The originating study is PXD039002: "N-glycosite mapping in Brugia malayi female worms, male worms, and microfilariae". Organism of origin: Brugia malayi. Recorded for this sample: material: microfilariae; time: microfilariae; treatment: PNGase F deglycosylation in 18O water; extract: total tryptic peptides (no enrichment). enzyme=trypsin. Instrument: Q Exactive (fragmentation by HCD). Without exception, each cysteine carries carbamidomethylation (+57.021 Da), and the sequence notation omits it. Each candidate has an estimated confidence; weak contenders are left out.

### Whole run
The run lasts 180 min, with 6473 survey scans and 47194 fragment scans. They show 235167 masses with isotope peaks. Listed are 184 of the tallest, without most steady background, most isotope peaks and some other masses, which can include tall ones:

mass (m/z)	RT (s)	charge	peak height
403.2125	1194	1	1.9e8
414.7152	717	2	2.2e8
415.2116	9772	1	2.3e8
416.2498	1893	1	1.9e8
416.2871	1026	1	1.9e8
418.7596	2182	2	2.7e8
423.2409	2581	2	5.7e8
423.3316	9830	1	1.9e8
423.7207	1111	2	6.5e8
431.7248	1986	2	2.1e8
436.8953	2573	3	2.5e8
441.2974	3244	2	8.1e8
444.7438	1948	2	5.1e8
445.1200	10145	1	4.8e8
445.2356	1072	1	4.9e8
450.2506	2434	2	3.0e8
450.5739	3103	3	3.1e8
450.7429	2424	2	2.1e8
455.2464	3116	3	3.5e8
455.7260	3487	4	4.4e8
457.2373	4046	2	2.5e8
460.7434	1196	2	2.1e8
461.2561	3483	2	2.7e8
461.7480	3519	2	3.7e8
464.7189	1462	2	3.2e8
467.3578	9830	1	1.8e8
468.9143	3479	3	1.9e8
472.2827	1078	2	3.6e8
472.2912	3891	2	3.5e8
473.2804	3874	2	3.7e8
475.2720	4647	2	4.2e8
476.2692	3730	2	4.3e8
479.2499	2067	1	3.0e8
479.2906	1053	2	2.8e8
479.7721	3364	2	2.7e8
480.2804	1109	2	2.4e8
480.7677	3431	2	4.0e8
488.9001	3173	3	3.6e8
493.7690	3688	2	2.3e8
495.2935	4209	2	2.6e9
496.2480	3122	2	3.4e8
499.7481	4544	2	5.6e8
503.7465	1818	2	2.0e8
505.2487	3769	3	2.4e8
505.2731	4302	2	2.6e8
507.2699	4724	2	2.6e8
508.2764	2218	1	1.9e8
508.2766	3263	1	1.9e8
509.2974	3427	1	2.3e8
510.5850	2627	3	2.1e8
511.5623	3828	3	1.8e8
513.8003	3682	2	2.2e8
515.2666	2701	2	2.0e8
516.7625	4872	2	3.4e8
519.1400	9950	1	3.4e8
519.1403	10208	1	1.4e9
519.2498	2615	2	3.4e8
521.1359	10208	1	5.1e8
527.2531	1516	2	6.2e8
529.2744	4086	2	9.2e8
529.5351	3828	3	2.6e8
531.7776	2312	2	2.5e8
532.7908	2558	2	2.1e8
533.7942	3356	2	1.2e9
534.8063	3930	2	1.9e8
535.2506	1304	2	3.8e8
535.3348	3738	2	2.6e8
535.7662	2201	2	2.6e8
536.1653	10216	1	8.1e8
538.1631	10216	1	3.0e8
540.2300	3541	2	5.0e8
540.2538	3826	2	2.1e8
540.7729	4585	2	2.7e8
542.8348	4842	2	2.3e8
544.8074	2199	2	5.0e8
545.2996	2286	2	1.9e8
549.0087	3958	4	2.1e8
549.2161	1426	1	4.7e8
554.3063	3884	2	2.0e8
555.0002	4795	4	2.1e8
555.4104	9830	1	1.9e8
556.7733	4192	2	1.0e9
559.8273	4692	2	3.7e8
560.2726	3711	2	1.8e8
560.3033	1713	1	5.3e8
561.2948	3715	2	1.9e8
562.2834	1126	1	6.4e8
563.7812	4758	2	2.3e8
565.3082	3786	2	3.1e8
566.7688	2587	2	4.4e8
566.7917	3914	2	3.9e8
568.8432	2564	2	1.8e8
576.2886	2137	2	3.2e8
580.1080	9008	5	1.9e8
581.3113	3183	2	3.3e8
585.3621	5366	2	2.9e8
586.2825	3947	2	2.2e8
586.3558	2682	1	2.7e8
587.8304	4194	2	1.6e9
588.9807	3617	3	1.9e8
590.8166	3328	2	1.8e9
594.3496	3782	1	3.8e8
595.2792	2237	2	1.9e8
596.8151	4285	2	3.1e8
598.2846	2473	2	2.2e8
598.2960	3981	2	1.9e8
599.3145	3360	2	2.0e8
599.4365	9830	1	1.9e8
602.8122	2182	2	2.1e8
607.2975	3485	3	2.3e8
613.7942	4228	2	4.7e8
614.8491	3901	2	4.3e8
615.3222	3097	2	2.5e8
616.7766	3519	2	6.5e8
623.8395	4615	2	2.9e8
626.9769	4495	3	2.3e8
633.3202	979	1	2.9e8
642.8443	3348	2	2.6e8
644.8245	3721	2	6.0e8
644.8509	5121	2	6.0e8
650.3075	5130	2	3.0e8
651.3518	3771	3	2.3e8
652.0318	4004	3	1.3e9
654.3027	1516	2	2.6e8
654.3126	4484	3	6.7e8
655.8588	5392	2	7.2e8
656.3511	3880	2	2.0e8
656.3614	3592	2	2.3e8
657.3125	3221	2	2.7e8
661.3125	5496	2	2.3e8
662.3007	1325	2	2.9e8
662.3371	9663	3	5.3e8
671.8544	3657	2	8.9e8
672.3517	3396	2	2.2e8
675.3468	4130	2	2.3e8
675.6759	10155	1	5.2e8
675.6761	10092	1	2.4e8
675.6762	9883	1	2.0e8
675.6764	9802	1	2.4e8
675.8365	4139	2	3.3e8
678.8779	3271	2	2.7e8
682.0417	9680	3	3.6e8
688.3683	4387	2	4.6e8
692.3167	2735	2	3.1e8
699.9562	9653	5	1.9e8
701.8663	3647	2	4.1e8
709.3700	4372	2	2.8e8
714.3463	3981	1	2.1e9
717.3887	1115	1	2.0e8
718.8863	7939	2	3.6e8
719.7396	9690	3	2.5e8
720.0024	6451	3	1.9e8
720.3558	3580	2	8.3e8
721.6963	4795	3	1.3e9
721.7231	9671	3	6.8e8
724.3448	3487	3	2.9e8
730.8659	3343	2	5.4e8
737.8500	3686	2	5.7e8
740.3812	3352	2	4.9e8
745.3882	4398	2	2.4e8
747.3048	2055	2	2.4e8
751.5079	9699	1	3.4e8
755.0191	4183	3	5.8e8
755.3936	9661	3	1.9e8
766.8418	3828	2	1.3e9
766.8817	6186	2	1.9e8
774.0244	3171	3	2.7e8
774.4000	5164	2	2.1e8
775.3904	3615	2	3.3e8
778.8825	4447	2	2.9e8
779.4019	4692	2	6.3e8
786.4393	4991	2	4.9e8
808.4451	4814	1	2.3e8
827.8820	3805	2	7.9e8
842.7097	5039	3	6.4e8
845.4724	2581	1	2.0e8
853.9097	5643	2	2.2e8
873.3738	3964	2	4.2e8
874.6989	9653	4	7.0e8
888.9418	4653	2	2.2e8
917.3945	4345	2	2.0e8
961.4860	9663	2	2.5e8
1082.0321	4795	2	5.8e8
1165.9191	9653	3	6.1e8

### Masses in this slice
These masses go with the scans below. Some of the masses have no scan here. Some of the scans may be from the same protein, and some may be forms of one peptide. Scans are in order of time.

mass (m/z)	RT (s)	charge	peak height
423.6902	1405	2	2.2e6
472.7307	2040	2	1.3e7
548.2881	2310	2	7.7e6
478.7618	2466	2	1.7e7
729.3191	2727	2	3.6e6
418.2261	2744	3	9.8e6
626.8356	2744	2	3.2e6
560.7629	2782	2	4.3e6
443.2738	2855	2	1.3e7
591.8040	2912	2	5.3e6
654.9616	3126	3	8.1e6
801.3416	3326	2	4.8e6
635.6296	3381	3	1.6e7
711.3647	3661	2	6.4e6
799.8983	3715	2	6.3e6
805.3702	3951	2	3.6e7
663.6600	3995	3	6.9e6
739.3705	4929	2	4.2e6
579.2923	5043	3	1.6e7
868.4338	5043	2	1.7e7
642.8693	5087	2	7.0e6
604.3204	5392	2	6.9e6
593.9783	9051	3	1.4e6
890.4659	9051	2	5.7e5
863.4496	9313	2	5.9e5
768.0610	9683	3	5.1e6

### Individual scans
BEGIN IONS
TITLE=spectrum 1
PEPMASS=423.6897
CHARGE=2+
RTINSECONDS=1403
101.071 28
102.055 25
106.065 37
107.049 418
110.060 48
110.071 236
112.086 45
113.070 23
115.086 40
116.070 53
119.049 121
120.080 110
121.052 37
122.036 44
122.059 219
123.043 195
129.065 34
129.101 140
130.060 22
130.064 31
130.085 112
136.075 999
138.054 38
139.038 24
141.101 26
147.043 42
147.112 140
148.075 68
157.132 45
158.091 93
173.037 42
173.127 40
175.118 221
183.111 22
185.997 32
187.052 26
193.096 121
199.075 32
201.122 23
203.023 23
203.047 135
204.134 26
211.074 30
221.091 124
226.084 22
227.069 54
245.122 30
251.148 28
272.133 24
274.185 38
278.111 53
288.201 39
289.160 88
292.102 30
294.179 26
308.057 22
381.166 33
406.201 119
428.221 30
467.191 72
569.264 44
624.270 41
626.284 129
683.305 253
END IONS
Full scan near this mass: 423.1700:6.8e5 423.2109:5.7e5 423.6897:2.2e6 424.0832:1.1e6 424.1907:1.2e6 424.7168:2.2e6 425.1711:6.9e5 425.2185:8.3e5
Proposed peptide: YGGYGSSR - 0.99
Source protein: Bm8919 (Bm1_14275, A0A0K0JXH0)
Marked peaks: 175.12 -> y_1, 406.20 -> y_4, 569.26 -> y_5, 626.28 -> y_6, 683.31 -> y_7, 221.09 -> b_2, 278.11 -> b_3, 158.09 -> y_1-NH3, 245.12 -> y_2-NH3, 193.10 -> a_2, 112.09 -> Imm-R-NH3, 136.08 -> Imm-Y

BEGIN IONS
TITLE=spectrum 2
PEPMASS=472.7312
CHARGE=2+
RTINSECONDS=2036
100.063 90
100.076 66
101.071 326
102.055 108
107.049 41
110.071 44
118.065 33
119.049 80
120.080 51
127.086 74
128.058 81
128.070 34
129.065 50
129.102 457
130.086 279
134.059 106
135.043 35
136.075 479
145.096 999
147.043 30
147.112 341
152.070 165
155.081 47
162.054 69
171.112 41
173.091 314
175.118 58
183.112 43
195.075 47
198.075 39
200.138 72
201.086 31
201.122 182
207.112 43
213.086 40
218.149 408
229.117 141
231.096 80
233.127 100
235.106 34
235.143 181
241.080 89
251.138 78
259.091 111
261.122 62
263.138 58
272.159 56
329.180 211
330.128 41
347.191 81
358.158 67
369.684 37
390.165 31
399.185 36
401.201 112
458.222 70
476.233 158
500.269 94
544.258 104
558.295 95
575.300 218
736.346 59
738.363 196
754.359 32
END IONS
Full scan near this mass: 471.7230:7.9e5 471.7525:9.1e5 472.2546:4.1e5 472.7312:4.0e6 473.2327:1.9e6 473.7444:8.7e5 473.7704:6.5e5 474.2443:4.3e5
Proposed peptide: unidentified

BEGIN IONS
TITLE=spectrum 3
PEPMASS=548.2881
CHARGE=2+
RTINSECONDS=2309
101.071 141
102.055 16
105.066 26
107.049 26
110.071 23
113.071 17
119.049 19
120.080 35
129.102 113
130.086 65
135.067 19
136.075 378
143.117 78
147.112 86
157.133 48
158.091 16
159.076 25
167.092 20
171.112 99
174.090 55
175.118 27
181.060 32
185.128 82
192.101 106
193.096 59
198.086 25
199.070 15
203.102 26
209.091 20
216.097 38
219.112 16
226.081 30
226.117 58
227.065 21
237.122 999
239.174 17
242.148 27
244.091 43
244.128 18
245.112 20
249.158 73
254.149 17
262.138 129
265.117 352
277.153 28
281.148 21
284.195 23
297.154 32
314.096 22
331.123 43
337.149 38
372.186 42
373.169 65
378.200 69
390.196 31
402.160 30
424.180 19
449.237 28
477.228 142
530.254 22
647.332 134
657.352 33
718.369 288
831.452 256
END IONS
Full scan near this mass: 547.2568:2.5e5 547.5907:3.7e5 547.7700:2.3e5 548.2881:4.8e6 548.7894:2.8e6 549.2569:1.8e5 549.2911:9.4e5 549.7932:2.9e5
Proposed peptide: TYIAVASQDK - 0.99
Source protein: DUF1768 domain-containing protein (Bm9204, A0A4E9F275)
Marked peaks: 147.11 -> y_1, 262.14 -> y_2, 390.20 -> y_3, 477.23 -> y_4, 647.33 -> y_6, 718.37 -> y_7, 831.45 -> y_8, 265.12 -> b_2, 378.20 -> b_3, 449.24 -> b_4, 129.10 -> y_1-H2O, 130.09 -> y_1-NH3, 244.13 -> y_2-H2O, 245.11 -> y_2-NH3, 372.19 -> y_3-H2O, 373.17 -> y_3-NH3, 530.25 -> y_5-H2O, 237.12 -> a_2, 143.12 -> internal-AV-CO, 157.13 -> internal-IA-CO, 159.08 -> internal-AS, 171.11 -> internal-AV, 185.13 -> internal-IA, 198.09 -> internal-SQ-H2O, 216.10 -> internal-SQ, 242.15 -> internal-AVA, 244.09 -> internal-QD, 249.16 -> internal-YI-CO, 277.15 -> internal-YI, 284.20 -> internal-IAV, 331.12 -> internal-SQD, 402.16 -> internal-ASQD, 101.07 -> Imm-Q, 136.08 -> Imm-Y

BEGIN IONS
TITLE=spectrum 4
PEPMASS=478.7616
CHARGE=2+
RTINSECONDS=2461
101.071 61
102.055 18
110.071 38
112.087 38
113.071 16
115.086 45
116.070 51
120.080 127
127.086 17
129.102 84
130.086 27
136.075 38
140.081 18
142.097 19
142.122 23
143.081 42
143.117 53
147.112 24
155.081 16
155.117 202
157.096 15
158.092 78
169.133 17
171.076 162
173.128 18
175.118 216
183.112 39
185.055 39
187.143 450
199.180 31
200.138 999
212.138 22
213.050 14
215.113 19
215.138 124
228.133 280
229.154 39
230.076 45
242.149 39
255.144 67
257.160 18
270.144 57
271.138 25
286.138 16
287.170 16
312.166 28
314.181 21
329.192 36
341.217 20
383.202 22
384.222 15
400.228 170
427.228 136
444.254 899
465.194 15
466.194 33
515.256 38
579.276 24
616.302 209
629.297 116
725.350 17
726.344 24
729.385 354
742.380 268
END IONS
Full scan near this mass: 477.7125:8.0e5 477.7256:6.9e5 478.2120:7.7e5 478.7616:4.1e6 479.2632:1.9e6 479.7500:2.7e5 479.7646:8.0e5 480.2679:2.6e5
Proposed peptide: TLLNDAGPR - 0.99
Source protein: Bm2739 (bma-hrpl-1, A0A0I9N3M8)
Marked peaks: 175.12 -> y_1, 329.19 -> y_3, 400.23 -> y_4, 515.26 -> y_5, 629.30 -> y_6, 742.38 -> y_7, 215.14 -> b_2, 158.09 -> y_1-NH3, 255.14 -> y_2-NH3, 312.17 -> y_3-NH3, 383.20 -> y_4-NH3, 725.35 -> y_7-NH3, 187.14 -> a_2, 341.22 -> internal-LLN, 112.09 -> Imm-R-NH3

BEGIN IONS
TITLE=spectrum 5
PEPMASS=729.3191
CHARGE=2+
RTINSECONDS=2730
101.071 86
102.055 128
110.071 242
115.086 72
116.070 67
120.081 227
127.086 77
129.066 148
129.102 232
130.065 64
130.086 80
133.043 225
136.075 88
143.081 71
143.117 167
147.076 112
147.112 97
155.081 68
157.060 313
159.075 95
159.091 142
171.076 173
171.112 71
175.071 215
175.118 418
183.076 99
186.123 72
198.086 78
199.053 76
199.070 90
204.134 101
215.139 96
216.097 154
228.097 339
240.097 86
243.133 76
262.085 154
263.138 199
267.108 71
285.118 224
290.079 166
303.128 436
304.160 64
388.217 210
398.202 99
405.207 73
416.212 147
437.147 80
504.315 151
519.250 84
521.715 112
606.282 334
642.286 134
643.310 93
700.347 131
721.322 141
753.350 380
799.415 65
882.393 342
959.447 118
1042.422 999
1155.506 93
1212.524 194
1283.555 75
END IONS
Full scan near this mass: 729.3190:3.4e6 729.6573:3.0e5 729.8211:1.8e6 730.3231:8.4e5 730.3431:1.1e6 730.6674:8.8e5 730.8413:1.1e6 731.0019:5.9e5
Proposed peptide: SSAGICEFSNTER - 0.99
Source protein: Bm2739 (bma-hrpl-1, A0A0I9N3M8)
Marked peaks: 175.12 -> y_1, 304.16 -> y_2, 405.21 -> y_3, 519.25 -> y_4, 606.28 -> y_5, 753.35 -> y_6, 882.39 -> y_7, 1042.42 -> y_8, 521.72 -> y_8^2, 1155.51 -> y_9, 1212.52 -> y_10, 1283.56 -> y_11, 642.29 -> y_11^2, 175.07 -> b_2, 303.13 -> b_4, 416.21 -> b_5, 157.06 -> b_2-H2O, 228.10 -> b_3-H2O, 285.12 -> b_4-H2O, 398.20 -> b_5-H2O, 147.08 -> a_2, 388.22 -> a_5, 101.07 -> internal-AG-CO, 129.07 -> internal-AG, 143.12 -> internal-GI-CO, 159.08 -> internal-SA, 171.11 -> internal-GI, 198.09 -> internal-NT-H2O, 216.10 -> internal-NT, 262.09 -> internal-CE-CO, 290.08 -> internal-CE, 437.15 -> internal-CEF, 102.06 -> Imm-E, 120.08 -> Imm-F, 133.04 -> Imm-C(cam)

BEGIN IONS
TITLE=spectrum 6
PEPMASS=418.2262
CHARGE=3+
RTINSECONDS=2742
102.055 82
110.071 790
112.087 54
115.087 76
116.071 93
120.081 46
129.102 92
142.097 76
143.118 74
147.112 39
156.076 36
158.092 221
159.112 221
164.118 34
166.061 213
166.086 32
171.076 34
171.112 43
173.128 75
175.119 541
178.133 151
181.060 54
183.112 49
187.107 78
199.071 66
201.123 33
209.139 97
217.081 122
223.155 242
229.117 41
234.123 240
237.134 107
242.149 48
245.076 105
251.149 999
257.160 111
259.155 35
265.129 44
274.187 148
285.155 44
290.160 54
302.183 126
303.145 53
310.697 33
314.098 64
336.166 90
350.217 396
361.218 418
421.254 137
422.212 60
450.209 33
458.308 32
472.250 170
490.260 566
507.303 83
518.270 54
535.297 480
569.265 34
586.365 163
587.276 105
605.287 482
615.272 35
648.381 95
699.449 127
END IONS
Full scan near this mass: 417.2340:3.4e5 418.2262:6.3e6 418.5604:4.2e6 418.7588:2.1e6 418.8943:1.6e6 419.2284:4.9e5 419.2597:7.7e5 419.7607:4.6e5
Proposed peptide: LHVANIDESVR - 0.99
Source protein: Bm8919 (Bm1_14275, A0A0K0JXH0)
Marked peaks: 175.12 -> y_1, 274.19 -> y_2, 361.22 -> y_3, 490.26 -> y_4, 605.29 -> y_5, 303.15 -> y_5^2, 251.15 -> b_2, 350.22 -> b_3, 421.25 -> b_4, 535.30 -> b_5, 648.38 -> b_6, 158.09 -> y_1-NH3, 257.16 -> y_2-NH3, 472.25 -> y_4-H2O, 587.28 -> y_5-H2O, 518.27 -> b_5-NH3, 223.16 -> a_2, 507.30 -> a_5, 143.12 -> internal-VA-CO, 159.11 -> internal-SV-CO, 171.11 -> internal-VA, 187.11 -> internal-SV, 199.07 -> internal-ES-H2O, 201.12 -> internal-ID-CO, 209.14 -> internal-HV-CO, 217.08 -> internal-ES, 229.12 -> internal-ID, 237.13 -> internal-HV, 245.08 -> internal-DE, 285.16 -> internal-VAN, 422.21 -> internal-HVAN, 102.06 -> Imm-E, 110.07 -> Imm-H, 112.09 -> Imm-R-NH3

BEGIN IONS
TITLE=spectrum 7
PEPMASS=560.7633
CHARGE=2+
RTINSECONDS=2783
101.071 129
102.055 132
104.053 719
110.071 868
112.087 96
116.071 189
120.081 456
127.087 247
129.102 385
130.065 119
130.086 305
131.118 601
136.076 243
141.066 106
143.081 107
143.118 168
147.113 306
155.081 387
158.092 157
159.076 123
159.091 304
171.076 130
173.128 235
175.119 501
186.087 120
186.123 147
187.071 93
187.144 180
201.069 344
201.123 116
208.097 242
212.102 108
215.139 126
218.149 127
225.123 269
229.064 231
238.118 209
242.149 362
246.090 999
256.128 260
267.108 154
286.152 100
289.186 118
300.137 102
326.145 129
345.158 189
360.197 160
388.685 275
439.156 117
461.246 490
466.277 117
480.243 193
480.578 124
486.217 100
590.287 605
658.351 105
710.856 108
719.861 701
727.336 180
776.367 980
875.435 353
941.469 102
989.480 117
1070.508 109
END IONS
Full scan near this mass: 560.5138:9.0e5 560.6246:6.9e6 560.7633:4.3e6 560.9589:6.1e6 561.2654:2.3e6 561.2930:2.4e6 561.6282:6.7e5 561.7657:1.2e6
Proposed peptide: MNVWETGQR - 0.99
Source protein: DUF1768 domain-containing protein (Bm9204, A0A4E9F275)
Marked peaks: 175.12 -> y_1, 360.20 -> y_3, 461.25 -> y_4, 590.29 -> y_5, 776.37 -> y_6, 388.69 -> y_6^2, 875.44 -> y_7, 989.48 -> y_8, 246.09 -> b_2, 345.16 -> b_3, 158.09 -> y_1-NH3, 286.15 -> y_2-NH3, 229.06 -> b_2-NH3, 101.07 -> Imm-Q, 102.06 -> Imm-E, 104.05 -> Imm-M, 112.09 -> Imm-R-NH3, 159.09 -> Imm-W
Probably mixed in: LQPGTIETIHEGDAAK, charge 3, m/z 560.62; its peaks: 147.11 -> y_1, 218.15 -> y_2, 242.15 -> b_2, 289.19 -> y_3, 727.34 -> y_7, 941.47 -> y_9, 1070.51 -> y_10

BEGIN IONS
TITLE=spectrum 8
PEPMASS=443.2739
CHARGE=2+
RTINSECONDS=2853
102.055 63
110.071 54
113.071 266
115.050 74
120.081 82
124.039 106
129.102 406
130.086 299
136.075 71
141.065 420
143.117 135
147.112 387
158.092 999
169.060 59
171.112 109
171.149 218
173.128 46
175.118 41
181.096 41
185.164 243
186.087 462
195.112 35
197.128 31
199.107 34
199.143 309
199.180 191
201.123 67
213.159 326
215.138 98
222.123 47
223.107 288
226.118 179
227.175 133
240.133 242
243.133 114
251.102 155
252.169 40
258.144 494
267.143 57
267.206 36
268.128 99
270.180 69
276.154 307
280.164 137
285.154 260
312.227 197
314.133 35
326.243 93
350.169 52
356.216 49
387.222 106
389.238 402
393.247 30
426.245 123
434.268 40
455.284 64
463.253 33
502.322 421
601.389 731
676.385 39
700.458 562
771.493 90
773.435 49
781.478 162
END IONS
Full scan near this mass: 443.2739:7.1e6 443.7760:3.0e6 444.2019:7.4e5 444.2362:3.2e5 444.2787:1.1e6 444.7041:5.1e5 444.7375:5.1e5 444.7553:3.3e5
Proposed peptide: NAVVLLEK - 0.99
Source protein: DUF1768 domain-containing protein (Bm9204, A0A4E9F275)
Marked peaks: 147.11 -> y_1, 276.15 -> y_2, 389.24 -> y_3, 502.32 -> y_4, 601.39 -> y_5, 700.46 -> y_6, 771.49 -> y_7, 186.09 -> b_2, 285.15 -> b_3, 129.10 -> y_1-H2O, 130.09 -> y_1-NH3, 258.14 -> y_2-H2O, 169.06 -> b_2-NH3, 267.14 -> b_3-H2O, 268.13 -> b_3-NH3, 158.09 -> a_2, 434.27 -> prec-H2O^2, 143.12 -> internal-AV-CO, 171.11 -> internal-AV, 171.15 -> internal-VV-CO, 185.16 -> internal-VL-CO, 199.14 -> internal-VV, 199.18 -> internal-LL-CO, 213.16 -> internal-VL, 215.14 -> internal-LE-CO, 227.18 -> internal-LL, 243.13 -> internal-LE, 270.18 -> internal-AVV, 312.23 -> internal-VVL, 326.24 -> internal-VLL, 356.22 -> internal-LLE, 455.28 -> internal-VLLE, 102.06 -> Imm-E

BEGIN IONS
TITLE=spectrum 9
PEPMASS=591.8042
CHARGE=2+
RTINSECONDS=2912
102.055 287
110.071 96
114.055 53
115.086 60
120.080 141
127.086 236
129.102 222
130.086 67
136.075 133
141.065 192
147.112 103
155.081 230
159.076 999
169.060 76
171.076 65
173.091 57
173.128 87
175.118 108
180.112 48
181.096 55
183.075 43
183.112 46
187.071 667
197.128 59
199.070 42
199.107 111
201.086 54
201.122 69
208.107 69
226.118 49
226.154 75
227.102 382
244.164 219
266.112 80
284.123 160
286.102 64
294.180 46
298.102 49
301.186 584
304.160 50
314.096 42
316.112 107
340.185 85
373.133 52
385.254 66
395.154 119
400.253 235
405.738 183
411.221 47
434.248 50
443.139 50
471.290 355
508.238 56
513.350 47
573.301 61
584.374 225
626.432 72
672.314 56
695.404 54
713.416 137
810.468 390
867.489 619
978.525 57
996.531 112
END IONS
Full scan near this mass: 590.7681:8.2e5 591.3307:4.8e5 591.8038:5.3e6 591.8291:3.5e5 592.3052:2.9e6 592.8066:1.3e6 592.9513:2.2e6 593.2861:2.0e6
Proposed peptide: DAEGPEIAVGPK - 0.99
Source protein: Bm4093 (Bm1_04880, A0A0H5S3W7)
Marked peaks: 147.11 -> y_1, 244.16 -> y_2, 301.19 -> y_3, 400.25 -> y_4, 471.29 -> y_5, 584.37 -> y_6, 713.42 -> y_7, 810.47 -> y_8, 405.74 -> y_8^2, 867.49 -> y_9, 434.25 -> y_9^2, 996.53 -> y_10, 187.07 -> b_2, 316.11 -> b_3, 373.13 -> b_4, 129.10 -> y_1-H2O, 130.09 -> y_1-NH3, 226.15 -> y_2-H2O, 695.40 -> y_7-H2O, 978.53 -> y_10-H2O, 169.06 -> b_2-H2O, 298.10 -> b_3-H2O, 159.08 -> a_2, 127.09 -> internal-GP-CO, 155.08 -> internal-GP, 173.09 -> internal-AE-CO, 183.08 -> internal-AE-H2O, 199.11 -> internal-PE-CO, 201.09 -> internal-AE, 227.10 -> internal-PE, 266.11 -> internal-EGP-H2O, 284.12 -> internal-EGP, 340.19 -> internal-PEI, 411.22 -> internal-PEIA, 102.06 -> Imm-E

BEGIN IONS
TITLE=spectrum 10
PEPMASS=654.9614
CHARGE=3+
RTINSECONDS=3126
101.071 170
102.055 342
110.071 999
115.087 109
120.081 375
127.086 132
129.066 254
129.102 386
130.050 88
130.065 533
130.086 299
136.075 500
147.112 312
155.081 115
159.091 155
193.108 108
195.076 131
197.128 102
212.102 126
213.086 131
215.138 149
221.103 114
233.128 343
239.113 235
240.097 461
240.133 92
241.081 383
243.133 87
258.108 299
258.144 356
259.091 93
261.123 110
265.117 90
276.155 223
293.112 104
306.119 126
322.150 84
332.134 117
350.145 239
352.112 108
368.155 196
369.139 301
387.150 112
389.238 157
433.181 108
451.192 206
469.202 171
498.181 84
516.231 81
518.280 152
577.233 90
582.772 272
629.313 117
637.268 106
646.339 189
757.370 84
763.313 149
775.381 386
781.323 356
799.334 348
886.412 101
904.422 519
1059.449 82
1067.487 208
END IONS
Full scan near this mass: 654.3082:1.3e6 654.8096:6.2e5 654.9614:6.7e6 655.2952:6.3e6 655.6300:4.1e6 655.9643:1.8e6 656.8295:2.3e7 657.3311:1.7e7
Proposed peptide: ETHTWSGPYEEQEIEK - 0.99
Source protein: DUF1768 domain-containing protein (Bm9204, A0A4E9F275)
Marked peaks: 147.11 -> y_1, 276.16 -> y_2, 389.24 -> y_3, 518.28 -> y_4, 646.34 -> y_5, 775.38 -> y_6, 904.42 -> y_7, 1067.49 -> y_8, 582.77 -> y_9^2, 368.16 -> b_3, 469.20 -> b_4, 799.33 -> b_7, 1059.45 -> b_9, 129.10 -> y_1-H2O, 130.09 -> y_1-NH3, 258.14 -> y_2-H2O, 629.31 -> y_5-NH3, 757.37 -> y_6-H2O, 886.41 -> y_7-H2O, 213.09 -> b_2-H2O, 350.15 -> b_3-H2O, 451.19 -> b_4-H2O, 637.27 -> b_5-H2O, 781.32 -> b_7-H2O, 102.06 -> a_1, 127.09 -> internal-GP-CO, 155.08 -> internal-GP, 215.14 -> internal-EI-CO, 221.10 -> internal-TH-H2O, 233.13 -> internal-PY-CO, 239.11 -> internal-TH, 240.10 -> internal-EQ-H2O, 241.08 -> internal-EE-H2O, 243.13 -> internal-EI, 258.11 -> internal-EQ, 259.09 -> internal-EE, 261.12 -> internal-PY, 265.12 -> internal-YE-CO, 293.11 -> internal-YE, 369.14 -> internal-EEQ-H2O, 387.15 -> internal-EEQ, 101.07 -> Imm-Q, 110.07 -> Imm-H, 136.08 -> Imm-Y, 159.09 -> Imm-W

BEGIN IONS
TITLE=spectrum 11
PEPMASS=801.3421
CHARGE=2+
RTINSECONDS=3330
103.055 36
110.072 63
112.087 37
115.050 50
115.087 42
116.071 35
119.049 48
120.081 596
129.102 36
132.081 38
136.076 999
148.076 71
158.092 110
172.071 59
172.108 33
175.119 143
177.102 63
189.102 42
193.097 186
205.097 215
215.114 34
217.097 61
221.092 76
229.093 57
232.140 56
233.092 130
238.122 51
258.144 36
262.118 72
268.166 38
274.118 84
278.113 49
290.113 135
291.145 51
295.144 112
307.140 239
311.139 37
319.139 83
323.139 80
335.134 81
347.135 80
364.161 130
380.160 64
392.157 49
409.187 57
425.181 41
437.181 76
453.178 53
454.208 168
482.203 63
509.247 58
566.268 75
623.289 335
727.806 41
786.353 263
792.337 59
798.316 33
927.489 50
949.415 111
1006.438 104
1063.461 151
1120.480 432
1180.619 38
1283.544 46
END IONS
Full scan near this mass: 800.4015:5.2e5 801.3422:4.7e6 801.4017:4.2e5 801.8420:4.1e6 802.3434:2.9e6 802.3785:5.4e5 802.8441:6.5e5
Proposed peptide: FGGGYGGGYYGGGGYGR - 0.99
Source protein: Bm8919 (Bm1_14275, A0A0K0JXH0)
Marked peaks: 175.12 -> y_1, 232.14 -> y_2, 509.25 -> y_5, 566.27 -> y_6, 623.29 -> y_7, 786.35 -> y_8, 949.42 -> y_9, 1006.44 -> y_10, 1063.46 -> y_11, 1120.48 -> y_12, 1283.54 -> y_13, 727.81 -> y_16^2, 205.10 -> b_2, 262.12 -> b_3, 319.14 -> b_4, 482.20 -> b_5, 158.09 -> y_1-NH3, 215.11 -> y_2-NH3, 798.32 -> b_9-H2O, 177.10 -> a_2, 291.15 -> a_4, 454.21 -> a_5, 792.34 -> prec-H2O^2, 115.05 -> internal-GG, 172.07 -> internal-GGG, 193.10 -> internal-GY-CO, 221.09 -> internal-GY, 229.09 -> internal-GGGG, 278.11 -> internal-GGY, 335.13 -> internal-GGGY, 112.09 -> Imm-R-NH3, 120.08 -> Imm-F, 136.08 -> Imm-Y

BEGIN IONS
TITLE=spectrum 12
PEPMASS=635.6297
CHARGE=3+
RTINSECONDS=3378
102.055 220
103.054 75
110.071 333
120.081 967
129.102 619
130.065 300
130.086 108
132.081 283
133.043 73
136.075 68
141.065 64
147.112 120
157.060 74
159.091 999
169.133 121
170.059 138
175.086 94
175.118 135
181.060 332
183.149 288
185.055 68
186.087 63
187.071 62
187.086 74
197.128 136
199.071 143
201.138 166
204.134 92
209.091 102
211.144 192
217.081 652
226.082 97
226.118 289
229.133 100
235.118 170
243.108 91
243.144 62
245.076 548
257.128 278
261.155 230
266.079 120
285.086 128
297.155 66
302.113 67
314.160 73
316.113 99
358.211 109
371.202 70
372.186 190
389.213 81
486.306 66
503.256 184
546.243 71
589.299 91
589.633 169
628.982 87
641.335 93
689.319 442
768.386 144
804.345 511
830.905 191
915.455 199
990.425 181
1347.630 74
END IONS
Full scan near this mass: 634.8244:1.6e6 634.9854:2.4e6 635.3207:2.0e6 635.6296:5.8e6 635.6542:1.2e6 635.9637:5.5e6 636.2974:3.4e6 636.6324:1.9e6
Proposed peptide: DEANKPIFWDGENQGGK - 0.99
Source protein: DUF1768 domain-containing protein (Bm9204, A0A4E9F275)
Marked peaks: 147.11 -> y_1, 204.13 -> y_2, 261.16 -> y_3, 389.21 -> y_4, 503.26 -> y_5, 689.32 -> y_7, 804.35 -> y_8, 990.43 -> y_9, 1347.63 -> y_12, 830.91 -> y_15^2, 245.08 -> b_2, 316.11 -> b_3, 768.39 -> b_7, 915.46 -> b_8, 129.10 -> y_1-H2O, 130.09 -> y_1-NH3, 243.14 -> y_3-H2O, 371.20 -> y_4-H2O, 372.19 -> y_4-NH3, 217.08 -> a_2, 183.15 -> internal-PI-CO, 186.09 -> internal-AN, 187.07 -> internal-GE, 211.14 -> internal-PI, 243.11 -> internal-NQ, 302.11 -> internal-WD, 358.21 -> internal-PIF, 486.31 -> internal-KPIF, 102.06 -> Imm-E, 120.08 -> Imm-F, 159.09 -> Imm-W

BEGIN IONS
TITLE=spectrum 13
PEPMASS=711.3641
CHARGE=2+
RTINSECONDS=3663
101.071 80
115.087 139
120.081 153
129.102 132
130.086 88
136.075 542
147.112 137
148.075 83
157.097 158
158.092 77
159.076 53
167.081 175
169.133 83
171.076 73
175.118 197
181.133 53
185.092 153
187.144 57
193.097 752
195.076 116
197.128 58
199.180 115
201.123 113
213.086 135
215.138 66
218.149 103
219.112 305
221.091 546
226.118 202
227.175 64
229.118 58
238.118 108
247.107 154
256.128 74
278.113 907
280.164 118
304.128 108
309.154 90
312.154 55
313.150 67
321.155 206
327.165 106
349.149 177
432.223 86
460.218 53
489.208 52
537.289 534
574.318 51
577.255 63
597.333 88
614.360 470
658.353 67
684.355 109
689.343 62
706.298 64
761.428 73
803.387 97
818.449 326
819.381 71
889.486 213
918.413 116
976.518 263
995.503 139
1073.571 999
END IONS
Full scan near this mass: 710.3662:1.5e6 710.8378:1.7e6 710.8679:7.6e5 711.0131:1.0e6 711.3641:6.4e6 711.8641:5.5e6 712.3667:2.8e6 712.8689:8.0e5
Proposed peptide: GYGAPSAGFPQTIR - 0.99
Source protein: DUF1768 domain-containing protein (Bm9204, A0A4E9F275)
Marked peaks: 175.12 -> y_1, 614.36 -> y_5, 761.43 -> y_6, 818.45 -> y_7, 889.49 -> y_8, 976.52 -> y_9, 1073.57 -> y_10, 537.29 -> y_10^2, 221.09 -> b_2, 278.11 -> b_3, 349.15 -> b_4, 158.09 -> y_1-NH3, 597.33 -> y_5-NH3, 193.10 -> a_2, 321.16 -> a_4, 157.10 -> internal-PS-CO, 159.08 -> internal-SA, 167.08 -> internal-PS-H2O, 185.09 -> internal-PS, 187.14 -> internal-TI-CO, 197.13 -> internal-TI-H2O, 215.14 -> internal-TI, 226.12 -> internal-PQ, 238.12 -> internal-APS-H2O, 256.13 -> internal-APS, 309.15 -> internal-PQT-H2O, 313.15 -> internal-GAPS, 327.17 -> internal-PQT, 460.22 -> internal-PSAGF, 101.07 -> Imm-Q, 120.08 -> Imm-F, 136.08 -> Imm-Y

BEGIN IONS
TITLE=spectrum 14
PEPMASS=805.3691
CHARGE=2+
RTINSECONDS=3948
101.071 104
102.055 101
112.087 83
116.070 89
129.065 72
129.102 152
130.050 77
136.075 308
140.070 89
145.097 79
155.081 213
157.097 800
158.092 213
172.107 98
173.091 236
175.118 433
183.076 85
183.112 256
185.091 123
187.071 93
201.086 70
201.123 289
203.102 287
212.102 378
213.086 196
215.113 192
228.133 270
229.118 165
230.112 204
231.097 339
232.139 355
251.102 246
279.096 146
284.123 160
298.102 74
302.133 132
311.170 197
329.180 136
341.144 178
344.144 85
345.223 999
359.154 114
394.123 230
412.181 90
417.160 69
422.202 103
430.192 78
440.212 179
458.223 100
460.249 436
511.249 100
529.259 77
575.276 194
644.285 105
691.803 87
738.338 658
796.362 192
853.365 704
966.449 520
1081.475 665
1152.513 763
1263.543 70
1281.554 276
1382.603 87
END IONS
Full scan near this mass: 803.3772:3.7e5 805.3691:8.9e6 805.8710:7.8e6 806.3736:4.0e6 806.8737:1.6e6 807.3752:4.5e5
Proposed peptide: VGATEADLDYDDIGR - 0.99
Source protein: DUF1768 domain-containing protein (Bm9204, A0A4E9F275)
Marked peaks: 175.12 -> y_1, 232.14 -> y_2, 345.22 -> y_3, 460.25 -> y_4, 575.28 -> y_5, 738.34 -> y_6, 853.37 -> y_7, 966.45 -> y_8, 1081.48 -> y_9, 1152.51 -> y_10, 1281.55 -> y_11, 1382.60 -> y_12, 691.80 -> y_12^2, 157.10 -> b_2, 228.13 -> b_3, 329.18 -> b_4, 458.22 -> b_5, 529.26 -> b_6, 644.29 -> b_7, 158.09 -> y_1-NH3, 215.11 -> y_2-NH3, 1263.54 -> y_11-H2O, 311.17 -> b_4-H2O, 440.21 -> b_5-H2O, 511.25 -> b_6-H2O, 129.10 -> a_2, 796.36 -> prec-H2O^2, 101.07 -> internal-GA-CO, 129.07 -> internal-GA, 145.10 -> internal-AT-CO, 155.08 -> internal-AT-H2O, 173.09 -> internal-AT, 183.08 -> internal-EA-H2O, 187.07 -> internal-AD, 201.09 -> internal-EA, 201.12 -> internal-DL-CO, 203.10 -> internal-TE-CO, 212.10 -> internal-GAT-H2O, 213.09 -> internal-TE-H2O, 229.12 -> internal-DL, 230.11 -> internal-GAT, 231.10 -> internal-TE, 251.10 -> internal-DY-CO, 279.10 -> internal-DY, 284.12 -> internal-ATE-H2O, 302.13 -> internal-ATE, 344.14 -> internal-DLD, 359.15 -> internal-GATE, 394.12 -> internal-DYD, 417.16 -> internal-TEAD, 102.06 -> Imm-E, 112.09 -> Imm-R-NH3, 136.08 -> Imm-Y

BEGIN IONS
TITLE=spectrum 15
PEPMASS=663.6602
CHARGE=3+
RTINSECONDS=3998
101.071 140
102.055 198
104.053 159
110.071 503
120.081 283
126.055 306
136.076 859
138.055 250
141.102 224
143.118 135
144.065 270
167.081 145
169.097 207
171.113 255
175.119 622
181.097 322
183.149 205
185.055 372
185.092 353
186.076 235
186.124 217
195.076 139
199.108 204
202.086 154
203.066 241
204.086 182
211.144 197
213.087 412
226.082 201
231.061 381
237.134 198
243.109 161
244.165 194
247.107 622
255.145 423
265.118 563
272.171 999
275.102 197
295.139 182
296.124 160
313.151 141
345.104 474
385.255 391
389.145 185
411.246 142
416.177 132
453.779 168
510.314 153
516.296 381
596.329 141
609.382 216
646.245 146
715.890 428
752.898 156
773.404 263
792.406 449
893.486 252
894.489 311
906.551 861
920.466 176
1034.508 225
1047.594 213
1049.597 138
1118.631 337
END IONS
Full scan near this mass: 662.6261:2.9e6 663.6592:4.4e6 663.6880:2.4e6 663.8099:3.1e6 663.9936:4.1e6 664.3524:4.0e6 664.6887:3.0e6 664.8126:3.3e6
Proposed peptide: DDNVDPTNPDPSIVVHVR - 0.99
Source protein: Bm2739 (bma-hrpl-1, A0A0I9N3M8)
Marked peaks: 175.12 -> y_1, 411.25 -> y_3, 510.31 -> y_4, 609.38 -> y_5, 906.55 -> y_8, 453.78 -> y_8^2, 1118.63 -> y_10, 715.89 -> y_13^2, 773.40 -> y_14^2, 231.06 -> b_2, 345.10 -> b_3, 203.07 -> a_2, 295.14 -> internal-PTN-H2O, 313.15 -> internal-PTN, 110.07 -> Imm-H

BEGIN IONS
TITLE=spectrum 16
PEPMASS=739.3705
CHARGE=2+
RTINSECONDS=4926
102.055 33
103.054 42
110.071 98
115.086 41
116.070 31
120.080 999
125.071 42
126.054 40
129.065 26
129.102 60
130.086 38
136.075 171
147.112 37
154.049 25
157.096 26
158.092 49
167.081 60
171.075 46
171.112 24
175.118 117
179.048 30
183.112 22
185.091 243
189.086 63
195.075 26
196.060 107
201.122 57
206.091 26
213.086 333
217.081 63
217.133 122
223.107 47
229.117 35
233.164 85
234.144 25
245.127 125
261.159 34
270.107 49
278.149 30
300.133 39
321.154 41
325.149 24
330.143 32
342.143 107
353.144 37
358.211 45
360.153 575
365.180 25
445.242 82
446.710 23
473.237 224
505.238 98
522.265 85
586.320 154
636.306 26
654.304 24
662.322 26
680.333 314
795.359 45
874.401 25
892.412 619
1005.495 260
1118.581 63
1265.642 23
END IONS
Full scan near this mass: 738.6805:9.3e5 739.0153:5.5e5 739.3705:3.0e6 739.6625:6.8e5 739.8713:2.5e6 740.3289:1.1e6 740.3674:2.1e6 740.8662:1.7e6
Proposed peptide: DPFILPDGTPSYR - 0.99
Source protein: Bm2739 (bma-hrpl-1, A0A0I9N3M8)
Marked peaks: 175.12 -> y_1, 522.27 -> y_4, 680.33 -> y_6, 795.36 -> y_7, 892.41 -> y_8, 446.71 -> y_8^2, 1005.50 -> y_9, 1118.58 -> y_10, 1265.64 -> y_11, 213.09 -> b_2, 360.15 -> b_3, 473.24 -> b_4, 586.32 -> b_5, 158.09 -> y_1-NH3, 321.15 -> y_2-NH3, 505.24 -> y_4-NH3, 662.32 -> y_6-H2O, 874.40 -> y_8-H2O, 195.08 -> b_2-H2O, 342.14 -> b_3-H2O, 185.09 -> a_2, 445.24 -> a_4, 217.13 -> internal-PF-CO, 233.16 -> internal-FI-CO, 245.13 -> internal-PF, 261.16 -> internal-FI, 270.11 -> internal-PDG, 358.21 -> internal-PFI, 120.08 -> Imm-F, 136.08 -> Imm-Y

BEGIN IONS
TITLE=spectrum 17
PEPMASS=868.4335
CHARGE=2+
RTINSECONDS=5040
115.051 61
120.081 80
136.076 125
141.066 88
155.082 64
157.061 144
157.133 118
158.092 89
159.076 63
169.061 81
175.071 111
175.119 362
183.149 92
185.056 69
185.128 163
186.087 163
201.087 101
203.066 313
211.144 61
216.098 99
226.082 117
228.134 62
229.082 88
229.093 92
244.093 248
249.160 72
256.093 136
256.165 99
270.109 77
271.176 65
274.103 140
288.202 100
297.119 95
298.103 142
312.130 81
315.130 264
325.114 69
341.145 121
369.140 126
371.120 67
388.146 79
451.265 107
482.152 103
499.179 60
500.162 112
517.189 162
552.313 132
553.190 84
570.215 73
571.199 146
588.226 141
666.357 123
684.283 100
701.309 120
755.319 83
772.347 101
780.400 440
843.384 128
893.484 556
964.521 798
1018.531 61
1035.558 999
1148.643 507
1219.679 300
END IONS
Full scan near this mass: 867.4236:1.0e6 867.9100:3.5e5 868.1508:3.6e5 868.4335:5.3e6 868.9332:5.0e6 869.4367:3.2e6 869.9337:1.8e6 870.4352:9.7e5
Proposed peptide: SDANEALAALNNTYIR - 0.99
Source protein: Bm8919 (Bm1_14275, A0A0K0JXH0)
Marked peaks: 175.12 -> y_1, 288.20 -> y_2, 451.27 -> y_3, 552.31 -> y_4, 666.36 -> y_5, 780.40 -> y_6, 893.48 -> y_7, 964.52 -> y_8, 1035.56 -> y_9, 1148.64 -> y_10, 1219.68 -> y_11, 203.07 -> b_2, 274.10 -> b_3, 388.15 -> b_4, 517.19 -> b_5, 588.23 -> b_6, 701.31 -> b_7, 772.35 -> b_8, 843.38 -> b_9, 158.09 -> y_1-NH3, 271.18 -> y_2-NH3, 1018.53 -> y_9-NH3, 185.06 -> b_2-H2O, 256.09 -> b_3-H2O, 371.12 -> b_4-NH3, 499.18 -> b_5-H2O, 500.16 -> b_5-NH3, 570.22 -> b_6-H2O, 571.20 -> b_6-NH3, 684.28 -> b_7-NH3, 755.32 -> b_8-NH3, 175.07 -> a_2, 157.13 -> internal-AL-CO, 185.13 -> internal-AL, 186.09 -> internal-AN, 201.09 -> internal-EA, 216.10 -> internal-NT, 226.08 -> internal-NE-H2O, 228.13 -> internal-LN, 229.09 -> internal-NN, 244.09 -> internal-NE, 256.17 -> internal-ALA, 297.12 -> internal-ANE-H2O, 315.13 -> internal-ANE, 136.08 -> Imm-Y

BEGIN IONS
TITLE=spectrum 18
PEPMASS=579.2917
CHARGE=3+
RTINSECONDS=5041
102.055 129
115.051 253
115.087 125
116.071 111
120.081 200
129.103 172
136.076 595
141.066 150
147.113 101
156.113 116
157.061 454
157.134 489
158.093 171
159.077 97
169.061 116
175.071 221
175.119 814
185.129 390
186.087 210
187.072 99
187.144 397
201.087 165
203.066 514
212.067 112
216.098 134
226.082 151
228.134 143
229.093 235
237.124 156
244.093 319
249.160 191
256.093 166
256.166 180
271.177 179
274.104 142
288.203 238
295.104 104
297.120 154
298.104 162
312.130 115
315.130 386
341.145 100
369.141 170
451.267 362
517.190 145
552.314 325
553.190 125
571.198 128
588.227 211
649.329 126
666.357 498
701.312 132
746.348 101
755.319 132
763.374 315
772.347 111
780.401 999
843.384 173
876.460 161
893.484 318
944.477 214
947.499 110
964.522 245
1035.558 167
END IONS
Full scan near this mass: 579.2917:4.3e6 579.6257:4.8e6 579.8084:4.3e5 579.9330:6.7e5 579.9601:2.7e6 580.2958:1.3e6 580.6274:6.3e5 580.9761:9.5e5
The same neutral mass as scan 17, at another charge and at about the same time. Recurring here: that scan's y_2, y_3, y_4, y_5, y_6, y_7, y_8 and y_9.
Proposed peptide: SDANEALAALNNTYIR - 0.99
Source protein: Bm8919 (Bm1_14275, A0A0K0JXH0)
Marked peaks: 175.12 -> y_1, 288.20 -> y_2, 451.27 -> y_3, 552.31 -> y_4, 666.36 -> y_5, 780.40 -> y_6, 893.48 -> y_7, 964.52 -> y_8, 1035.56 -> y_9, 203.07 -> b_2, 274.10 -> b_3, 517.19 -> b_5, 588.23 -> b_6, 701.31 -> b_7, 772.35 -> b_8, 843.38 -> b_9, 158.09 -> y_1-NH3, 271.18 -> y_2-NH3, 649.33 -> y_5-NH3, 763.37 -> y_6-NH3, 876.46 -> y_7-NH3, 947.50 -> y_8-NH3, 256.09 -> b_3-H2O, 571.20 -> b_6-NH3, 755.32 -> b_8-NH3, 175.07 -> a_2, 157.13 -> internal-AL-CO, 159.08 -> internal-DA-CO, 185.13 -> internal-AL, 186.09 -> internal-AN, 187.07 -> internal-DA, 201.09 -> internal-EA, 216.10 -> internal-NT, 226.08 -> internal-NE-H2O, 228.13 -> internal-LN, 229.09 -> internal-NN, 244.09 -> internal-NE, 256.17 -> internal-ALA, 297.12 -> internal-ANE-H2O, 315.13 -> internal-ANE, 102.06 -> Imm-E, 136.08 -> Imm-Y

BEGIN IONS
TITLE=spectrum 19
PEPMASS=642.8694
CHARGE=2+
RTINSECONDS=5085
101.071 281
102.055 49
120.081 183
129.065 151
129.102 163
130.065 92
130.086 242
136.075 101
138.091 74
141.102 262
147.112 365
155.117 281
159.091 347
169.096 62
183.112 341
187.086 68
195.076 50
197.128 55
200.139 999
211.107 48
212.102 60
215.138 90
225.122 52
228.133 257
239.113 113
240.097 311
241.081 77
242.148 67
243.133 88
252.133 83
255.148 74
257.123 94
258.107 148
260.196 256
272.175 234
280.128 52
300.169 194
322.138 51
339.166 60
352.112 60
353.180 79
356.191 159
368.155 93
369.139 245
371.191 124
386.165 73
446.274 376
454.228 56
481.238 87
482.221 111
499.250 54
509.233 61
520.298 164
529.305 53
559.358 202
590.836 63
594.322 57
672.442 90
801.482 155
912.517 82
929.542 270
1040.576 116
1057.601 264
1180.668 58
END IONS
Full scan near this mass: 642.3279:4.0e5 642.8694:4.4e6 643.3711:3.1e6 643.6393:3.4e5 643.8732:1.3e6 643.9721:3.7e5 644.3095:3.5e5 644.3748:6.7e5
Proposed peptide: NLQQEIIWIK - 0.99
Source protein: DUF1768 domain-containing protein (Bm9204, A0A4E9F275)
Marked peaks: 147.11 -> y_1, 260.20 -> y_2, 446.27 -> y_3, 559.36 -> y_4, 672.44 -> y_5, 801.48 -> y_6, 929.54 -> y_7, 1057.60 -> y_8, 529.31 -> y_8^2, 228.13 -> b_2, 356.19 -> b_3, 129.10 -> y_1-H2O, 130.09 -> y_1-NH3, 912.52 -> y_7-NH3, 1040.58 -> y_8-NH3, 520.30 -> y_8-H2O^2, 211.11 -> b_2-NH3, 339.17 -> b_3-NH3, 200.14 -> a_2, 215.14 -> internal-EI-CO, 225.12 -> internal-EI-H2O, 240.10 -> internal-QE-H2O, 242.15 -> internal-LQ, 243.13 -> internal-EI, 257.12 -> internal-QQ, 258.11 -> internal-QE, 272.18 -> internal-IW-CO, 300.17 -> internal-IW, 353.18 -> internal-QEI-H2O, 368.16 -> internal-QQE-H2O, 371.19 -> internal-QEI, 386.17 -> internal-QQE, 499.25 -> internal-LQQE, 101.07 -> Imm-Q, 102.06 -> Imm-E, 159.09 -> Imm-W

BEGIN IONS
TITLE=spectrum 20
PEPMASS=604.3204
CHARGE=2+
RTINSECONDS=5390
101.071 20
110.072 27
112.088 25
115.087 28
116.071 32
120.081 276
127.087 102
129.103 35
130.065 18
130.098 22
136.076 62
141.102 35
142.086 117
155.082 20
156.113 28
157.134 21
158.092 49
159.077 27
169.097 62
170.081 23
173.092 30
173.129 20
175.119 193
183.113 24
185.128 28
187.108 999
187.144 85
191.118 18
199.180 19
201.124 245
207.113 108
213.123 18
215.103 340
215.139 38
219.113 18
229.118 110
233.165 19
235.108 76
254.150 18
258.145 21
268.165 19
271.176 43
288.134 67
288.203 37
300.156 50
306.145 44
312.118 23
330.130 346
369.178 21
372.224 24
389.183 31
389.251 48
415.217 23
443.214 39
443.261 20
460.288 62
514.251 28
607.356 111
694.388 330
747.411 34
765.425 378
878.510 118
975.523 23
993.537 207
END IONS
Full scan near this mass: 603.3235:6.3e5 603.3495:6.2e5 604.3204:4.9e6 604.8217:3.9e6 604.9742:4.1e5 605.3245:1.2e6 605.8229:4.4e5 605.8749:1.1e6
Proposed peptide: DVDLASFATIR - 0.99
Source protein: Bm9116 (bma-dhs-22, A0A0J9XP35)
Marked peaks: 175.12 -> y_1, 288.20 -> y_2, 389.25 -> y_3, 460.29 -> y_4, 607.36 -> y_5, 694.39 -> y_6, 765.43 -> y_7, 878.51 -> y_8, 993.54 -> y_9, 215.10 -> b_2, 330.13 -> b_3, 443.21 -> b_4, 514.25 -> b_5, 158.09 -> y_1-NH3, 271.18 -> y_2-NH3, 372.22 -> y_3-NH3, 443.26 -> y_4-NH3, 747.41 -> y_7-H2O, 975.52 -> y_9-H2O, 312.12 -> b_3-H2O, 187.11 -> a_2, 415.22 -> a_4, 155.08 -> internal-AT-H2O, 157.13 -> internal-LA-CO, 159.08 -> internal-AS, 173.09 -> internal-AT, 185.13 -> internal-LA, 187.14 -> internal-TI-CO, 191.12 -> internal-FA-CO, 201.12 -> internal-DL-CO, 207.11 -> internal-SF-CO, 215.14 -> internal-TI, 219.11 -> internal-FA, 229.12 -> internal-DL, 235.11 -> internal-SF, 288.13 -> internal-ASF-H2O, 300.16 -> internal-DLA, 306.15 -> internal-ASF, 112.09 -> Imm-R-NH3, 120.08 -> Imm-F

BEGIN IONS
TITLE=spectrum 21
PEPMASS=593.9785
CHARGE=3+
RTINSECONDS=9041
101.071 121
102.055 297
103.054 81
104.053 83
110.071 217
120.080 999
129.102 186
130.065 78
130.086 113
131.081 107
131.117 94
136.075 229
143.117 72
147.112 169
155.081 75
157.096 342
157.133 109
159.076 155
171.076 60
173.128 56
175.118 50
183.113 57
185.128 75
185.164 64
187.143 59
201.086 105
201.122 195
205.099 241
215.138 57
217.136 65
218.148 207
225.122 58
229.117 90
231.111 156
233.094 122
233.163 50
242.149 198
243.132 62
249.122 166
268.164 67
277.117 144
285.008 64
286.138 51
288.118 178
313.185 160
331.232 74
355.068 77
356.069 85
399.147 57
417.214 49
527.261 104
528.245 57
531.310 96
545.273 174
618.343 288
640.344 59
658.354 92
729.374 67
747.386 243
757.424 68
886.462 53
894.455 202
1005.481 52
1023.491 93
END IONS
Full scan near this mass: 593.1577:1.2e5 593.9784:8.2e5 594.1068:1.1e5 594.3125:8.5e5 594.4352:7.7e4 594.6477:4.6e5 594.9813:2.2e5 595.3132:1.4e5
Proposed peptide: TMLQALVEFESAEIAK - 0.99
Source protein: Bm2739 (bma-hrpl-1, A0A0I9N3M8)
Marked peaks: 147.11 -> y_1, 218.15 -> y_2, 331.23 -> y_3, 531.31 -> y_5, 618.34 -> y_6, 747.39 -> y_7, 894.46 -> y_8, 1023.49 -> y_9, 233.09 -> b_2, 545.27 -> b_5, 658.35 -> b_6, 757.42 -> b_7, 886.46 -> b_8, 129.10 -> y_1-H2O, 130.09 -> y_1-NH3, 201.12 -> y_2-NH3, 729.37 -> y_7-H2O, 1005.48 -> y_9-H2O, 527.26 -> b_5-H2O, 528.25 -> b_5-NH3, 640.34 -> b_6-H2O, 205.10 -> a_2, 131.08 -> internal-SA-CO, 157.13 -> internal-AL-CO, 159.08 -> internal-SA, 185.13 -> internal-AL, 201.09 -> internal-AE, 215.14 -> internal-EI-CO, 225.12 -> internal-EI-H2O, 229.12 -> internal-VE, 242.15 -> internal-LQ, 243.13 -> internal-EI, 249.12 -> internal-EF-CO, 277.12 -> internal-EF, 288.12 -> internal-ESA, 313.19 -> internal-LQA, 101.07 -> Imm-Q, 102.06 -> Imm-E, 104.05 -> Imm-M, 120.08 -> Imm-F

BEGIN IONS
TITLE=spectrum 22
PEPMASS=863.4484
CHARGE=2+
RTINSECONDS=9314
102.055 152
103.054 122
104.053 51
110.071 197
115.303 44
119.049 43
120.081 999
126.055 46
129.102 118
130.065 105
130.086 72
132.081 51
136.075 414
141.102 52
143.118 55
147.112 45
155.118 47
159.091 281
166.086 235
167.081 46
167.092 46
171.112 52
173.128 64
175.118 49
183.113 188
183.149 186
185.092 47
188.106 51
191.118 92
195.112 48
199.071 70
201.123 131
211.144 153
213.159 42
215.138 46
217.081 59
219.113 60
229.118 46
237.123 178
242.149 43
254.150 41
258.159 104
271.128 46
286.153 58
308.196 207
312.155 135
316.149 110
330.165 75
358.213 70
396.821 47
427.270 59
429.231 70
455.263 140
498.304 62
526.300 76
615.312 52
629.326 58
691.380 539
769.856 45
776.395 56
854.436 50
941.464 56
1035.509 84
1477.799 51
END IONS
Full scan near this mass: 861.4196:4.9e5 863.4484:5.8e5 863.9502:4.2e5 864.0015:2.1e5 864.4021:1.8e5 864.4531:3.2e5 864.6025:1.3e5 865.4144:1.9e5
Proposed peptide: LSEVWVASYPPLFAF - 0.99
Source protein: Bm8919 (Bm1_14275, A0A0K0JXH0)
Marked peaks: 166.09 -> y_1, 237.12 -> y_2, 691.38 -> y_6, 854.44 -> y_7, 941.46 -> y_8, 201.12 -> b_2, 330.17 -> b_3, 429.23 -> b_4, 615.31 -> b_5, 1035.51 -> b_9, 219.11 -> y_2-H2O, 183.11 -> b_2-H2O, 312.16 -> b_3-H2O, 173.13 -> a_2, 143.12 -> internal-VA-CO, 171.11 -> internal-VA, 183.15 -> internal-PL-CO, 195.11 -> internal-PP, 199.07 -> internal-SE-H2O, 211.14 -> internal-PL, 217.08 -> internal-SE, 229.12 -> internal-EV, 258.16 -> internal-VW-CO, 286.15 -> internal-VW, 308.20 -> internal-PPL, 316.15 -> internal-SEV, 358.21 -> internal-PLF, 455.26 -> internal-PPLF, 526.30 -> internal-PPLFA, 102.06 -> Imm-E, 120.08 -> Imm-F, 136.08 -> Imm-Y, 159.09 -> Imm-W

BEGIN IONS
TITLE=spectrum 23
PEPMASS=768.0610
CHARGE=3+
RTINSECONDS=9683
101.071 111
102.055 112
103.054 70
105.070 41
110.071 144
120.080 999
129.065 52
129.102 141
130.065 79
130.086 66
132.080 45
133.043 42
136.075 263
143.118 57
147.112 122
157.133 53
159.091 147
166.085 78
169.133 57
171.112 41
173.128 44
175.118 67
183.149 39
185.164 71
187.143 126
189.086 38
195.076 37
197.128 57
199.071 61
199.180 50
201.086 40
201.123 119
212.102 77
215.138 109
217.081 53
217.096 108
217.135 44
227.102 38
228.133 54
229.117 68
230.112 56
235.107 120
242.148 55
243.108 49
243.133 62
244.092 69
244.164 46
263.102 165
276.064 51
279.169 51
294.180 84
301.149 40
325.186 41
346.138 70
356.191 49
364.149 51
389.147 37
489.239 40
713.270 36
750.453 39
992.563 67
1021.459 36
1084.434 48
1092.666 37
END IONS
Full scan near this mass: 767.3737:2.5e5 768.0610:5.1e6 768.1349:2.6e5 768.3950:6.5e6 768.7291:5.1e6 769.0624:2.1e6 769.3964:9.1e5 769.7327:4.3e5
Proposed peptide: NPEENELEELLNQIMIVFK - 0.90
Source protein: Bm3048 (Bm3048, A0A4E9F7Z8)
Marked peaks: 147.11 -> y_1, 294.18 -> y_2, 197.13 -> y_3^2, 750.45 -> y_6, 992.56 -> y_8, 212.10 -> b_2, 713.27 -> b_6, 1084.43 -> b_9, 129.10 -> y_1-H2O, 130.09 -> y_1-NH3, 195.08 -> b_2-NH3, 356.19 -> internal-LNQ, 101.07 -> Imm-Q, 102.06 -> Imm-E, 120.08 -> Imm-F

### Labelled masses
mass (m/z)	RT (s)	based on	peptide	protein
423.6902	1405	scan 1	YGGYGSSR	Bm8919 (A0A0K0JXH0)
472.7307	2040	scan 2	no label	-
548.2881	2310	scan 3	TYIAVASQDK	DUF1768 domain-containing protein (A0A4E9F275)
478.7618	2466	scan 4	TLLNDAGPR	bma-hrpl-1
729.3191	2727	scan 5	SSAGICEFSNTER	bma-hrpl-1
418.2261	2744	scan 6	LHVANIDESVR	Bm8919 (A0A0K0JXH0)
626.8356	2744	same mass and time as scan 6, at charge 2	LHVANIDESVR	Bm8919 (A0A0K0JXH0)
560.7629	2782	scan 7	MNVWETGQR	DUF1768 domain-containing protein (A0A4E9F275)
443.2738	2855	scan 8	NAVVLLEK	DUF1768 domain-containing protein (A0A4E9F275)
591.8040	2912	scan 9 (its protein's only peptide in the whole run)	DAEGPEIAVGPK	Bm4093 (A0A0H5S3W7) (rests on one peptide)
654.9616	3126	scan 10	ETHTWSGPYEEQEIEK	DUF1768 domain-containing protein (A0A4E9F275)
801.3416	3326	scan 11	FGGGYGGGYYGGGGYGR	Bm8919 (A0A0K0JXH0)
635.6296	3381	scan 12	DEANKPIFWDGENQGGK	DUF1768 domain-containing protein (A0A4E9F275)
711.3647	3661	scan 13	GYGAPSAGFPQTIR	DUF1768 domain-containing protein (A0A4E9F275)
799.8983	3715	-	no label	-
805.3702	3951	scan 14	VGATEADLDYDDIGR	DUF1768 domain-containing protein (A0A4E9F275)
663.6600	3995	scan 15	DDNVDPTNPDPSIVVHVR	bma-hrpl-1
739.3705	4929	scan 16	DPFILPDGTPSYR	bma-hrpl-1
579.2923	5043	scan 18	SDANEALAALNNTYIR	Bm8919 (A0A0K0JXH0)
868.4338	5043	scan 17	SDANEALAALNNTYIR	Bm8919 (A0A0K0JXH0)
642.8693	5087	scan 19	NLQQEIIWIK	DUF1768 domain-containing protein (A0A4E9F275)
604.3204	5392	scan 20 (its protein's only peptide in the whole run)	DVDLASFATIR	bma-dhs-22 (rests on one peptide)
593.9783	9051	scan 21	TMLQALVEFESAEIAK	bma-hrpl-1
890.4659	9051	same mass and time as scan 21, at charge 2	TMLQALVEFESAEIAK	bma-hrpl-1
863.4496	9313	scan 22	LSEVWVASYPPLFAF	Bm8919 (A0A0K0JXH0)
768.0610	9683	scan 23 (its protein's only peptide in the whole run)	NPEENELEELLNQIMIVFK	Bm3048 (A0A4E9F7Z8) (rests on one peptide)

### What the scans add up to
- Scans 1, 6, 11, 17, 18 and 22: 5 peptides of Bm8919 (Bm1_14275, A0A0K0JXH0). These scans cover residues 48-58, 72-86, 93-108 and 129-153 of its 200 residues.
- Scans 3, 7, 8, 10, 12, 13, 14 and 19: 8 peptides of DUF1768 domain-containing protein (Bm9204, A0A4E9F275). These scans cover residues 59-68, 76-83, 128-142, 223-231, 250-259, 270-286, 297-312 and 351-364 of its 365 residues.
- Scans 4, 5, 15, 16 and 21: 5 peptides of Bm2739 (bma-hrpl-1, A0A0I9N3M8). These scans cover residues 23-40, 161-176, 231-239, 435-447 and 514-526 of its 565 residues.